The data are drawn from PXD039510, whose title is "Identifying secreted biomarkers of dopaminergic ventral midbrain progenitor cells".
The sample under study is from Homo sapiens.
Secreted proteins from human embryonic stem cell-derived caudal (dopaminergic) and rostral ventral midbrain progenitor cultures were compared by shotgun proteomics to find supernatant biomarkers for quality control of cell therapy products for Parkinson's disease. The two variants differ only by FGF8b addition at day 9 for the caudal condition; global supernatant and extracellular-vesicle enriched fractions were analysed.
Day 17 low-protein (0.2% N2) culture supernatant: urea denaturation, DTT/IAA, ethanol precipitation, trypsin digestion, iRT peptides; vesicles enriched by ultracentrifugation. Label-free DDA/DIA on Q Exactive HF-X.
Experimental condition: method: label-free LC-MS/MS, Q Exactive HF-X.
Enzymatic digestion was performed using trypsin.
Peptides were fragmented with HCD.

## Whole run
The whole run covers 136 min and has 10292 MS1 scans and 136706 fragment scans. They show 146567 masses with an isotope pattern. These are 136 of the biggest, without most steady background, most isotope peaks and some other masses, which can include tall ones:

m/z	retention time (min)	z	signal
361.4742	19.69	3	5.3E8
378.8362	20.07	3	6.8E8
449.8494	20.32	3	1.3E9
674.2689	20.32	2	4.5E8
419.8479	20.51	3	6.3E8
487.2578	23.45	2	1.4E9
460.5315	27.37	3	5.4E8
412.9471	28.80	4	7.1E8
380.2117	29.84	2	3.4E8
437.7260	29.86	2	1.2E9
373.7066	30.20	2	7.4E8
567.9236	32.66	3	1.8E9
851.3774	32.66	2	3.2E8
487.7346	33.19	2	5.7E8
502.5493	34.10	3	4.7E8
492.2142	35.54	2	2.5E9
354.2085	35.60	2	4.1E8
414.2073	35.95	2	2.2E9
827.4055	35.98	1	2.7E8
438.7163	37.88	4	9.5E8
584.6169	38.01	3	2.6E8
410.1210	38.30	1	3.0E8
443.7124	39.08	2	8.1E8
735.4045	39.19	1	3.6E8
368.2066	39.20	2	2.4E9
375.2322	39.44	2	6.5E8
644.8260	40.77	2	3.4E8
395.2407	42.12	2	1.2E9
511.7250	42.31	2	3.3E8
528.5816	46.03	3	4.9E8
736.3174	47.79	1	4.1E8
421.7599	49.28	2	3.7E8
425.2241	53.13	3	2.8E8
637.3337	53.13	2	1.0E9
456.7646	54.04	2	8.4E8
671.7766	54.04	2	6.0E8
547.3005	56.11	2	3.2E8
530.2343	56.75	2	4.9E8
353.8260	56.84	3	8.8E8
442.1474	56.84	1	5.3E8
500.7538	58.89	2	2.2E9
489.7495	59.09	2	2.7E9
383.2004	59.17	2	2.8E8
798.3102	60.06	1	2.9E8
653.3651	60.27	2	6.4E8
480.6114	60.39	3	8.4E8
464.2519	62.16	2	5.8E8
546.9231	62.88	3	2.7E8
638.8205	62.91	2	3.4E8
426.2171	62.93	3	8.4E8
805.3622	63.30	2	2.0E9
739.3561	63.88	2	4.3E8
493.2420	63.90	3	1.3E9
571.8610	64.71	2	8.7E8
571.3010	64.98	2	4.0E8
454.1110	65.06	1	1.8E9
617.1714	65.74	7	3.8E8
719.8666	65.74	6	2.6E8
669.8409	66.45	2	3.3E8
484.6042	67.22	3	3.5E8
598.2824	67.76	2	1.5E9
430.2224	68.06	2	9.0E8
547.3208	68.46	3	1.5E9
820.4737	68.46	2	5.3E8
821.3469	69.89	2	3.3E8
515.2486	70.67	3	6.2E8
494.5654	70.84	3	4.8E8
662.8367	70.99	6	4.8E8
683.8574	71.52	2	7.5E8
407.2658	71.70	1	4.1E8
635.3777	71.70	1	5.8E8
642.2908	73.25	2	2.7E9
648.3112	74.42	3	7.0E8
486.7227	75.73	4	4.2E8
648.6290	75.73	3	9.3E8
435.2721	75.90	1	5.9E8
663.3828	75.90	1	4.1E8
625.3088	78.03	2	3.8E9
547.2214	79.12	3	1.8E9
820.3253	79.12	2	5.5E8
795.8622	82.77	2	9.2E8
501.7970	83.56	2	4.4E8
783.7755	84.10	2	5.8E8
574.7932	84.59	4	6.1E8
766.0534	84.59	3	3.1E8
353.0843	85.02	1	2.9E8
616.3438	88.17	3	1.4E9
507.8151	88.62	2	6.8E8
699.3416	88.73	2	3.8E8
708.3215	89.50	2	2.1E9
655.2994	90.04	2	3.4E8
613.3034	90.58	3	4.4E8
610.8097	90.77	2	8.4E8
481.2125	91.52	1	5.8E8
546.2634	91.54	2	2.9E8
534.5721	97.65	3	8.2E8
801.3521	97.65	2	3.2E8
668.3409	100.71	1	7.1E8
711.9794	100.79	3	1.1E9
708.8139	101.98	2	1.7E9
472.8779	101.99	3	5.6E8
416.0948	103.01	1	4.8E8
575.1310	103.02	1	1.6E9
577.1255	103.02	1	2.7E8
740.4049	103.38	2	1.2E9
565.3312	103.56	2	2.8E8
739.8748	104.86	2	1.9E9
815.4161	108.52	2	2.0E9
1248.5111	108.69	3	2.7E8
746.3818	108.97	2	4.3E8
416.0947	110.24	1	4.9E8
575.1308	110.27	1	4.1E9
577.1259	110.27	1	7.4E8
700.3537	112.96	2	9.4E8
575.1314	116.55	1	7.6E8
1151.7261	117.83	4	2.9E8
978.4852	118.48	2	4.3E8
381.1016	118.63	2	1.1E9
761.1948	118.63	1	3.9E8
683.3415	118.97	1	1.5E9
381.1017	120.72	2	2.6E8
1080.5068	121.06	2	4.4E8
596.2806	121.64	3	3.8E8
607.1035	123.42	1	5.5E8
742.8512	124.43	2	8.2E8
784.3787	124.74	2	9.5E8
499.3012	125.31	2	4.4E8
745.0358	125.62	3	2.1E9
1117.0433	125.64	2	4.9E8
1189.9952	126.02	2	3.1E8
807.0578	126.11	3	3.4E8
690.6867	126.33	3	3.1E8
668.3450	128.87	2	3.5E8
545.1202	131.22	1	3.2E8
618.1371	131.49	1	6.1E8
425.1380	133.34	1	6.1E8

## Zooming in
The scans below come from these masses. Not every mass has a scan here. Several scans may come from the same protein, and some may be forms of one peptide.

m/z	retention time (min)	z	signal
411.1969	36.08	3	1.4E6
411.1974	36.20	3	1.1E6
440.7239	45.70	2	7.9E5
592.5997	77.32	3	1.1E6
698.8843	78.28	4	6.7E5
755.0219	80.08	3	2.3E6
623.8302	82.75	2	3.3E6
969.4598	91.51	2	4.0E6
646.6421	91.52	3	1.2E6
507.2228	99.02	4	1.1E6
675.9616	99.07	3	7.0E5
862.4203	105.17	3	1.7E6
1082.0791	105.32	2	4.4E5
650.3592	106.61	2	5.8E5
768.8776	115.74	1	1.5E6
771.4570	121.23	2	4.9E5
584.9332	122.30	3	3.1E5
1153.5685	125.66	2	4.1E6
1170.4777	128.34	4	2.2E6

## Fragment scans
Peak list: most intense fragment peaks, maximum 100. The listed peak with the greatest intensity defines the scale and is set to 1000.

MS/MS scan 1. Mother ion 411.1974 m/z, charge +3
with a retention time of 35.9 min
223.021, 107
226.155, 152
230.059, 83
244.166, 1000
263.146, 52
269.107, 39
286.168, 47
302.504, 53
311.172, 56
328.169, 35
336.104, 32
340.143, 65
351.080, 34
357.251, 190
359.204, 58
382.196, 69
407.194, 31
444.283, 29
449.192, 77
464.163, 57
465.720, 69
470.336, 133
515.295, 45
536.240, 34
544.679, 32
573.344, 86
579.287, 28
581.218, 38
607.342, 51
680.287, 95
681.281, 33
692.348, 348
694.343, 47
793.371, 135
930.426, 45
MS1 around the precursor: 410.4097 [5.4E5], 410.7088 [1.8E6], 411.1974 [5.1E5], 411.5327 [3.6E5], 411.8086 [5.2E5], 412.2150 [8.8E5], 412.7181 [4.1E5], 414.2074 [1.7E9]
Leading candidate: VAMHLVC[+119.0041]PSR (40%); else other (60%)
Protein: Beta-1,4-glucuronyltransferase 1 (B4GAT1, O43505), if the peptide is right
Fragment matches: y3 359.204; y4 581.218; y5 680.287; y6 793.371; y7 930.426; y7^2 465.720

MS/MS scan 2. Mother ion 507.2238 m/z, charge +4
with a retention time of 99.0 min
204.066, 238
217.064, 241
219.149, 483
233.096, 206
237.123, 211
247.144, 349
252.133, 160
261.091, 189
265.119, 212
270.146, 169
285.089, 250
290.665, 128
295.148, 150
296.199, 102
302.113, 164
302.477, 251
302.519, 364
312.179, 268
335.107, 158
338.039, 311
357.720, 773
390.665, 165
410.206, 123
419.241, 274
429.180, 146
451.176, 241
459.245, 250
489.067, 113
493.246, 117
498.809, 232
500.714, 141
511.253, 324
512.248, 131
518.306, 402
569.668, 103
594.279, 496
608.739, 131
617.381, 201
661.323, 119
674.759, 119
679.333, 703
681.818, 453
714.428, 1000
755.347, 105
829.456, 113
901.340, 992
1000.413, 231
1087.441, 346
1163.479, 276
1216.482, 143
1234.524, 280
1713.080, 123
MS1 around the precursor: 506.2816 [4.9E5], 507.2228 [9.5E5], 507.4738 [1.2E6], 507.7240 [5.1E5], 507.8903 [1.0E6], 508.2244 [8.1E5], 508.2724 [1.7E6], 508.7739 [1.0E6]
Leading candidate: FVYTPAMESVC[+119.0041]GYFHR (90%)
Protein: Metalloproteinase inhibitor 1 (TIMP1, P01033)
Fragment matches: y2 312.179; y3 459.245; y6 901.340; y6^2 451.176; y7 1000.413; y7^2 500.714; y8 1087.441; y9 1216.482; y9^2 608.739; b2 247.144; b3 410.206; b4 511.253; y2-17 295.148; b4-18 493.246; a2 219.149; internal TPA-18 252.133; internal TPA 270.146; internal PAME 429.180

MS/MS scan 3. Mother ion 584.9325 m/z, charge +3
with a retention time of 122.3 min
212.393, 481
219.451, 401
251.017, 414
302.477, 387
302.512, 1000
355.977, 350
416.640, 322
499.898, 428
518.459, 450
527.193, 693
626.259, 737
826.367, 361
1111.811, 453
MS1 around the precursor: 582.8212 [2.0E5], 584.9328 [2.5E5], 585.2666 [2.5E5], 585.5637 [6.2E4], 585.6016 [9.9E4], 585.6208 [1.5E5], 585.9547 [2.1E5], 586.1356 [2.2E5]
Leading candidate: TTDFSDFLSIVGC[+119.0041]TK (40%); else other (60%)
Protein: Cysteine and histidine-rich domain-containing protein 1 (CHORDC1, Q9UHD1), if the peptide is right
Fragment matches: y4 527.193; y5 626.259; y7 826.367

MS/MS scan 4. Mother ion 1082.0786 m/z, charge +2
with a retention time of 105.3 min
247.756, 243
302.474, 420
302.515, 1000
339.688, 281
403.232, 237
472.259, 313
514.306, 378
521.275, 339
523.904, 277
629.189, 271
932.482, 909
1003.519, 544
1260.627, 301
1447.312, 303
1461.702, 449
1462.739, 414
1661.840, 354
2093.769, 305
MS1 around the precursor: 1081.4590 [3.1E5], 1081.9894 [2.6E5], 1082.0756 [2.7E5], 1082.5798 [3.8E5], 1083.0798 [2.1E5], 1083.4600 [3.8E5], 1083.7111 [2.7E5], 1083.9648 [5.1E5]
Leading candidate: LFAAVSITTGQAAPSQVSGVMK (60%); else other (40%)
Protein: Ephrin type-A receptor 7 (EPHA7, Q15375), if the peptide is right
Fragment matches: y5 521.275; y9 932.482; y10 1003.519; y17 1661.840; b4 403.232

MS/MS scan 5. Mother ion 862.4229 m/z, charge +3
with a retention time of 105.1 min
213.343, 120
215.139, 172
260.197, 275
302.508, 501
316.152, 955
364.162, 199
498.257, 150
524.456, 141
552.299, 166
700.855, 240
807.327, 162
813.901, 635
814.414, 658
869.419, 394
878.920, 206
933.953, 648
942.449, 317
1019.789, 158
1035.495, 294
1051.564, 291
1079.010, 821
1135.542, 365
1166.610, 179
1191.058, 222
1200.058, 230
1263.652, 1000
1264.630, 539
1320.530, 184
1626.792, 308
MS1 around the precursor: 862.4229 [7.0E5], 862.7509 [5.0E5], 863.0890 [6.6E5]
Leading candidate: SVELSWQEPEHPN[+0.9840]GVITEYEIK (98%)
Protein: Ephrin type-A receptor 7 (EPHA7, Q15375)
Fragment matches: y2 260.197; y4 552.299; y9 1051.564; y10 1166.610; y11 1263.652; y12^2 700.855; y14 1626.792; y14^2 813.901; y16^2 942.449; y17^2 1035.495; y18^2 1079.010; y19^2 1135.542; y20^2 1200.058; b3 316.152; y15-18^2 869.419; y16-17^2 933.953; y20-18^2 1191.058; b5-18 498.257; internal IT 215.139; internal PEH 364.162

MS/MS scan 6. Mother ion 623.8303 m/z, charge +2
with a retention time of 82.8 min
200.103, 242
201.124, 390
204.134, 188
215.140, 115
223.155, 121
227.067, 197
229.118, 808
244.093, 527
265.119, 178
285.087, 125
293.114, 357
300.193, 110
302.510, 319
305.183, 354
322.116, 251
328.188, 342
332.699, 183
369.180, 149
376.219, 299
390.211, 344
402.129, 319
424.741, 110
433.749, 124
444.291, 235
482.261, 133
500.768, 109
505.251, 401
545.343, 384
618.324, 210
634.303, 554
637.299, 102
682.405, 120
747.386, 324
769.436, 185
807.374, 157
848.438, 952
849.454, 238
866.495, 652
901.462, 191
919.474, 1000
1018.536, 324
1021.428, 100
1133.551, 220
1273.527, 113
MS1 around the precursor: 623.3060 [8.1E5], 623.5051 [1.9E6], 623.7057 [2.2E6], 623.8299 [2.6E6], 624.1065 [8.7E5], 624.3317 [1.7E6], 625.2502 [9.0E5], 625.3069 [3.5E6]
Leading candidate: LDVATLEEATGK (99%)
Protein: Ephrin type-A receptor 7 (EPHA7, Q15375)
Fragment matches: y2 204.134; y3 305.183; y4 376.219; y6 634.303; y7 747.386; y8 848.438; y9 919.474; y10 1018.536; y11 1133.551; b2 229.118; b3 328.188; y9-18 901.462; y10-18^2 500.768; b5-18 482.261; a2 201.124; a3 300.193; internal TL 215.140

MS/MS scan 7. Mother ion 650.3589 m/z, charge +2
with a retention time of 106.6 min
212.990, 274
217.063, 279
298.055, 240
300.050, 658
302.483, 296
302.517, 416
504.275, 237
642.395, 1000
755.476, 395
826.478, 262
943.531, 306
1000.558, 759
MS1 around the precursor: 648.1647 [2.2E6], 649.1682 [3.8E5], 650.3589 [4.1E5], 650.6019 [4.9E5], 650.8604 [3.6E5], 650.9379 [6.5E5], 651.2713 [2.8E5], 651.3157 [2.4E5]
Leading candidate: ADIGGMLPGLTVR (90%)
Protein: Cadherin EGF LAG seven-pass G-type receptor 1 (CELSR1, Q9NYQ6)
Fragment matches: y6 642.395; y7 755.476; y9 943.531; y10 1000.558

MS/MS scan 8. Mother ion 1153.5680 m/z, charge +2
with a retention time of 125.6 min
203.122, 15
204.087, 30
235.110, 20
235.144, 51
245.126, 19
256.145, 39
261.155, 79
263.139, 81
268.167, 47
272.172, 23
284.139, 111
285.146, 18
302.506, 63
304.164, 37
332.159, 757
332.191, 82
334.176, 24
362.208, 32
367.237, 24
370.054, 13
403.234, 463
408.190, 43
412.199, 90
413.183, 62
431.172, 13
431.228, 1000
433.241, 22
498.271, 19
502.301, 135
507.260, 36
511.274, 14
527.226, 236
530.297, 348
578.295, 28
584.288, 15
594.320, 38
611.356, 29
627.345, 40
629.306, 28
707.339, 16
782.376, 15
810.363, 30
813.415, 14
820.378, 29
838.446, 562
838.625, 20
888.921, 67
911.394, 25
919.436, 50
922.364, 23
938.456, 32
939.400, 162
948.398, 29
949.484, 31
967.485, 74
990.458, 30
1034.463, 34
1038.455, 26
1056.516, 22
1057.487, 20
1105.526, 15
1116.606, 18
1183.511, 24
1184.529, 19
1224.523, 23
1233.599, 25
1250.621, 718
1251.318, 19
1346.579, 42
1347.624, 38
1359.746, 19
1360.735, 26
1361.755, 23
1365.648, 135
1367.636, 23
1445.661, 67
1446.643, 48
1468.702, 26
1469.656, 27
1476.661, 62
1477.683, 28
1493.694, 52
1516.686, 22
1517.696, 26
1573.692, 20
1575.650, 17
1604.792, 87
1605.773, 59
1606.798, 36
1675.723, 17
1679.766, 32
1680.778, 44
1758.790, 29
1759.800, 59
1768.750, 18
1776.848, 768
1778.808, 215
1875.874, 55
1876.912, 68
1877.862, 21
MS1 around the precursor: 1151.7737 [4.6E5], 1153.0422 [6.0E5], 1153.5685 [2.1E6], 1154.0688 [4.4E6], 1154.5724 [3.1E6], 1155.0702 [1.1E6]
Leading candidate: PAYVVPWQDPWEPFYVAGGK (99%)
Protein: Beta-1,4-glucuronyltransferase 1 (B4GAT1, O43505)
Fragment matches: y3 261.155; y4 332.191; y6 594.320; y8 838.446; y9 967.485; y11 1250.621; y12 1365.648; y13 1493.694; y14 1679.766; y15 1776.848; y15^2 888.921; y16^2 938.456; b3 332.159; b4 431.228; b5 530.297; b6 627.345; b9 1056.516; b12 1468.702; b15 1875.874; y9-18 949.484; y11-17 1233.599; y12-18 1347.624; y13-17 1476.661; y15-17 1759.800; a3 304.164; a4 403.234; a5 502.301; internal YV-28 235.144; internal PF 245.126; internal PW-28 256.145; internal YV 263.139; internal PW 284.139; internal AYV 334.176; internal YVV 362.208; internal PFY 408.190; internal PWQ 412.199; internal PWE 413.183; internal AYVV 433.241; internal PFYV 507.260; internal PWQD 527.226; internal PFYVA 578.295; y14 M+1 1680.778

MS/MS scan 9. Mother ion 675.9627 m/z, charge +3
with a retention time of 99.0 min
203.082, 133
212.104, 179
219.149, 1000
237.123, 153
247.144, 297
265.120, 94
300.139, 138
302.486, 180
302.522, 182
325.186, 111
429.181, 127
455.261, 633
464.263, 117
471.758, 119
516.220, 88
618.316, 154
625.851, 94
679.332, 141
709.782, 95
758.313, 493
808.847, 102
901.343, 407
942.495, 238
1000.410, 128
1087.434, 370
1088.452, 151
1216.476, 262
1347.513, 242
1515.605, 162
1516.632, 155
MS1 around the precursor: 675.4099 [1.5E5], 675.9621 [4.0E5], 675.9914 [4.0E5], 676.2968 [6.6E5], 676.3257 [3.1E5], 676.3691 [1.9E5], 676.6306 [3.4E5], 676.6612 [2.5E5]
Same neutral mass as scan 2, in a different charge state and at about the same time. The peaks in common include that scan's b2, y6, y7, y8 and y9.
Leading candidate: FVYTPAMESVC[+119.0041]GYFHR (90%)
Protein: Metalloproteinase inhibitor 1 (TIMP1, P01033)
Fragment matches: y6 901.343; y7 1000.410; y8 1087.434; y9 1216.476; y10 1347.513; y11^2 709.782; y12 1515.605; y12^2 758.313; y13^2 808.847; b2 247.144; b6 679.332; a2 219.149; internal AM 203.082; internal PAM 300.139; internal PAME 429.181

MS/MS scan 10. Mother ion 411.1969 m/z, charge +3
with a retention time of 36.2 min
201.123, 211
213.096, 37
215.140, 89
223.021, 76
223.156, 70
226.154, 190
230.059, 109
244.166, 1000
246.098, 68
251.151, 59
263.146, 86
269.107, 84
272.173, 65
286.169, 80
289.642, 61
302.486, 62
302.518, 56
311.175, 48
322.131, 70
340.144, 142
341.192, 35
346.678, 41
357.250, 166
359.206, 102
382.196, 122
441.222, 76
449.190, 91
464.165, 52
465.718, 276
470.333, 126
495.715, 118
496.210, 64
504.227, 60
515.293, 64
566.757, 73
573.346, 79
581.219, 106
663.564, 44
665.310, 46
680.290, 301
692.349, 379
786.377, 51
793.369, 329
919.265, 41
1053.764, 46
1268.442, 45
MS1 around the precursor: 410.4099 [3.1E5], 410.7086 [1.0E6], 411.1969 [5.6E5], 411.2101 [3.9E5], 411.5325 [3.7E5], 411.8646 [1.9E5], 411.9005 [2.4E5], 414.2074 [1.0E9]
Leading candidate: VAMHLVC[+119.0041]PSR (90%)
Protein: Beta-1,4-glucuronyltransferase 1 (B4GAT1, O43505)
Fragment matches: y3 359.206; y4 581.219; y5 680.290; y6 793.369; y7^2 465.718; y9^2 566.757; y3-18 341.192; internal AMH 340.144

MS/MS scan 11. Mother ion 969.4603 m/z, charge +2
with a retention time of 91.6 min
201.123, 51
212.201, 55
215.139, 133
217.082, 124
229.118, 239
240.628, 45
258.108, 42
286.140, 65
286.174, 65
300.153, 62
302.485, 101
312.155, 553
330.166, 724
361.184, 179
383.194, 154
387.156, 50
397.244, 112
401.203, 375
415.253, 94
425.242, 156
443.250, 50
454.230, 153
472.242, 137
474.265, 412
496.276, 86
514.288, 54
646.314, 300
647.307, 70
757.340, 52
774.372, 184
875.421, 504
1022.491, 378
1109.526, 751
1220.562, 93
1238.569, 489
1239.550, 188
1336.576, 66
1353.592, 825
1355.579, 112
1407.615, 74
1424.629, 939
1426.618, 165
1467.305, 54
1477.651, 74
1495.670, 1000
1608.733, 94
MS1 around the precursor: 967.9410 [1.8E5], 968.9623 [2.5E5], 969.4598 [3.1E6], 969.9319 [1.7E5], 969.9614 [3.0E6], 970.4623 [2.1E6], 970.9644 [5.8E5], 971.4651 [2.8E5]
Leading candidate: IDTIAADESFTQGDLGER (99%)
Protein: Ephrin type-A receptor 7 (EPHA7, Q15375) (or a close relative)
Fragment matches: y3 361.184; y4 474.265; y6 646.314; y7 774.372; y8 875.421; y9 1022.491; y10 1109.526; y11 1238.569; y12 1353.592; y13 1424.629; y14 1495.670; y15 1608.733; b2 229.118; b3 330.166; b4 443.250; b5 514.288; y7-17 757.340; y11-18 1220.562; y12-17 1336.576; y13-17 1407.615; y14-18 1477.651; b3-18 312.155; b4-18 425.242; b5-18 496.276; a2 201.123; a4 415.253; internal TI 215.139; internal DT 217.082; internal AAD 258.108; internal GDL 286.140; internal TIA 286.174; internal LGE 300.153; internal DTIA 401.203

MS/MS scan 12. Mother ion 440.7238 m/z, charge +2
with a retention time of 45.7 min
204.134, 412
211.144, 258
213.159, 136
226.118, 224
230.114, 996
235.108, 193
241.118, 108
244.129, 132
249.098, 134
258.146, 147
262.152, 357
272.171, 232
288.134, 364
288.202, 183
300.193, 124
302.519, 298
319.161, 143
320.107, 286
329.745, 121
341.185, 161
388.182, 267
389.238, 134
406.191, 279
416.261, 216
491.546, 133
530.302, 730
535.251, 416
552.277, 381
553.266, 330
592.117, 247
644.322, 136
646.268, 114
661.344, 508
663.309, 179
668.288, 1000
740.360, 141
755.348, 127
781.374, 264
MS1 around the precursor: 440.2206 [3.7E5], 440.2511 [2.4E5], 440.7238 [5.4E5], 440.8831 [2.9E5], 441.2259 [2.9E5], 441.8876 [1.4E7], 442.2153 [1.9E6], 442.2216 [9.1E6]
Leading candidate: VIDFSDGK (99%)
Protein: V-set and transmembrane domain-containing protein 2-like protein (VSTM2L, Q96N03)
Fragment matches: y2 204.134; y3 319.161; y4 406.191; y5 553.266; y6 668.288; y7 781.374; b2 213.159; y4-18 388.182; y5-18 535.251; a3 300.193

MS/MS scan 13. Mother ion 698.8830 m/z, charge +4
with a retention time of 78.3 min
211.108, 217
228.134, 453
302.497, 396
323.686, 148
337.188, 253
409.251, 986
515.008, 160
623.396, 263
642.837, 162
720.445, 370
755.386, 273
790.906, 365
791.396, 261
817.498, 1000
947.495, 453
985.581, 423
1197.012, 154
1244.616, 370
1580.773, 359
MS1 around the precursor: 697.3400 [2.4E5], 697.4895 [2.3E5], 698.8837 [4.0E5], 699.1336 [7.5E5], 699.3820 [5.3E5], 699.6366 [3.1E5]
Leading candidate: VQPGENSVLHLPEAPPAAPAPPPPKPGK (60%); else other (40%)
Protein: V-set and transmembrane domain-containing protein 2-like protein (VSTM2L, Q96N03), if the peptide is right
Fragment matches: y6 623.396; y7 720.445; y8 817.498; y8^2 409.251; y10 985.581; b2 228.134; b2-17 211.108; internal APPA 337.188

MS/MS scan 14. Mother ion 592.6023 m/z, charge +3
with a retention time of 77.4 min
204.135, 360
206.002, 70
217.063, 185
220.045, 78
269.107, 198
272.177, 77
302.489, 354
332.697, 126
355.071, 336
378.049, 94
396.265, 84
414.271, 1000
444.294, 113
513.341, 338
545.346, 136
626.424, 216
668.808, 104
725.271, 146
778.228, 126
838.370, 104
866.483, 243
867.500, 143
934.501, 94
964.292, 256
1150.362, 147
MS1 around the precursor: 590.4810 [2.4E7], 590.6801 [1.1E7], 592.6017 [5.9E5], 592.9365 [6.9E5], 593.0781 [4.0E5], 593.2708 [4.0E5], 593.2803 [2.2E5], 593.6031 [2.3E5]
Leading candidate: MHC[+119.0041]SAEGEWLVPIGK (85%); else other (15%)
Protein: Ephrin type-A receptor 7 (EPHA7, Q15375) (or a close relative)
Fragment matches: y2 204.135; y4 414.271; y5 513.341; y6 626.424; b2 269.107; b6 778.228; b8 964.292; b9 1150.362

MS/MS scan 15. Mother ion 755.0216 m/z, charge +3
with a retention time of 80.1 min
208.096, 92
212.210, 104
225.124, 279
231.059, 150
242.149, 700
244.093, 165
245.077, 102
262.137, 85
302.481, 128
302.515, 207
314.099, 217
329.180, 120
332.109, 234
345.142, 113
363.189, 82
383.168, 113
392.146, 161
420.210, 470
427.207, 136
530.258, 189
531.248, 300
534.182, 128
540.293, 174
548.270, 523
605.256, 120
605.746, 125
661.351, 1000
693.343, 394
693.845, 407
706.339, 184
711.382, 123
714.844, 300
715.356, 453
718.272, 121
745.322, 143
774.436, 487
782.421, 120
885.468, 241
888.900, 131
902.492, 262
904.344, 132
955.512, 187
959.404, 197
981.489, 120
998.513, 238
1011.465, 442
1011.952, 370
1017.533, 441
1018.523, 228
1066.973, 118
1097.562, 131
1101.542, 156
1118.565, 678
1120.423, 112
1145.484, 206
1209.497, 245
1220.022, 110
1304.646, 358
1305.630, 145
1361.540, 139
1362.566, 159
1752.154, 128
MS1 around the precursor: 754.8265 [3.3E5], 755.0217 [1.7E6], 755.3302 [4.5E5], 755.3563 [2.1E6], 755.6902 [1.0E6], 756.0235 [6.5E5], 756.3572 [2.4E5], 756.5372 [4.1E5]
Leading candidate: LQSGTHC[+119.0041]LWTDQLLQGSEK (85%); else other (15%)
Protein: Metalloproteinase inhibitor 1 (TIMP1, P01033)
Fragment matches: y3 363.189; y4 420.210; y5 548.270; y6 661.351; y7 774.436; y8 902.492; y9 1017.533; y10 1118.565; y11 1304.646; y14^2 888.900; y17^2 1011.465; b2 242.149; b3 329.180; b8 959.404; b9 1145.484; b11 1361.540; b12^2 745.322; y5-18 530.258; y5-17 531.248; y8-17 885.468; y10-17 1101.542; y18-17^2 1066.973; b2-17 225.124; internal DQ 244.093; internal TDQ 345.142; internal SGTH 383.168

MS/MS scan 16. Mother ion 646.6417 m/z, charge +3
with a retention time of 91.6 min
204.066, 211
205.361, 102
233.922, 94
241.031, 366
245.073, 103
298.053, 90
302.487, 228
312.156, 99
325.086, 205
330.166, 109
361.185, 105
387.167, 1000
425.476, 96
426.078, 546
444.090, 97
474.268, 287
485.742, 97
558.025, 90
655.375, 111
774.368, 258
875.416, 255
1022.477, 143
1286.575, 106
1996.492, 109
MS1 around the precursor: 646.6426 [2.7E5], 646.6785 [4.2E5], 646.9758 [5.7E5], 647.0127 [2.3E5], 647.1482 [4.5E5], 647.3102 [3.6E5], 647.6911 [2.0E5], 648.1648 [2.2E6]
Same neutral mass as scan 11, at another charge and at about the same time. The peaks in common include scan 11's b3, y3, y4, y7, y8 and y9.
Leading candidate: IDTIAADESFTQGDLGER (90%)
Protein: Ephrin type-A receptor 7 (EPHA7, Q15375) (or a close relative)
Fragment matches: y3 361.185; y4 474.268; y7 774.368; y8 875.416; y9 1022.477; b3 330.166; b3-18 312.156

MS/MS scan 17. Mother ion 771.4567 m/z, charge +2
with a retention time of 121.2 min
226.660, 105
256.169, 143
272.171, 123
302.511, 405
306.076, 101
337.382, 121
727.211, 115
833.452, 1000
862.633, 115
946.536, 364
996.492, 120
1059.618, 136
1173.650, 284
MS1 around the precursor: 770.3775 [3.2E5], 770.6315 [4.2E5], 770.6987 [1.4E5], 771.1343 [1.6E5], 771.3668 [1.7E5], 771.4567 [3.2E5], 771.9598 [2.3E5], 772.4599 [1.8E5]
Leading candidate: AAILNLLPITSYPR (90%)
Protein: Protein sidekick-1 (SDK1, Q7Z5N4)
Fragment matches: y2 272.171; y7 833.452; y8 946.536; y9 1059.618; y10 1173.650; b3 256.169

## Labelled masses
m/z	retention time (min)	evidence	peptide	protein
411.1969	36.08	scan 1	VAMHLVC[+119.0041]PSR (only a guess)	B4GAT1, if the peptide is right
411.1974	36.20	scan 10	VAMHLVC[+119.0041]PSR	B4GAT1
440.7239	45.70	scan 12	VIDFSDGK	VSTM2L
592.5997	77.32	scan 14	MHC[+119.0041]SAEGEWLVPIGK	EPHA7 (or a close relative)
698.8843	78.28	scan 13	VQPGENSVLHLPEAPPAAPAPPPPKPGK (uncertain)	VSTM2L, if the peptide is right
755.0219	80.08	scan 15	LQSGTHC[+119.0041]LWTDQLLQGSEK	TIMP1
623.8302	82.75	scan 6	LDVATLEEATGK	EPHA7
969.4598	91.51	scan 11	IDTIAADESFTQGDLGER	EPHA7 (or a close relative)
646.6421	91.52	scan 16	IDTIAADESFTQGDLGER	EPHA7 (or a close relative)
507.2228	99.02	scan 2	FVYTPAMESVC[+119.0041]GYFHR	TIMP1
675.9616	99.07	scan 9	FVYTPAMESVC[+119.0041]GYFHR	TIMP1
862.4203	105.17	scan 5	SVELSWQEPEHPN[+0.9840]GVITEYEIK	EPHA7
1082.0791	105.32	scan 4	LFAAVSITTGQAAPSQVSGVMK (uncertain)	EPHA7, if the peptide is right
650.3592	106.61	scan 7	ADIGGMLPGLTVR	CELSR1
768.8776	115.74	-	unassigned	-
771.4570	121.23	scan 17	AAILNLLPITSYPR	SDK1
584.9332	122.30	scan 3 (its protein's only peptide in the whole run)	TTDFSDFLSIVGC[+119.0041]TK (only a guess)	CHORDC1, if the peptide is right (rests on one peptide)
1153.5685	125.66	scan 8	PAYVVPWQDPWEPFYVAGGK	B4GAT1
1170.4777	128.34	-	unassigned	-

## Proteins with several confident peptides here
- Scans 2, 9 and 15: 2 peptides of Metalloproteinase inhibitor 1 (TIMP1, P01033). These scans cover residues 83-98 and 162-180 of its 207 residues.
- Scans 5, 6, 11, 14 and 16: 4 peptides of Ephrin type-A receptor 7 (EPHA7, Q15375). These scans cover residues 146-163, 248-262, 458-479 and 530-541 of its 998 residues. 2 of the peptides could also come from a close relative. Scan 4 may belong here too.
- Scans 8 and 10: 2 peptides of Beta-1,4-glucuronyltransferase 1 (B4GAT1, O43505). These scans cover residues 153-162 and 315-334 of its 415 residues. Scan 1 may belong here too.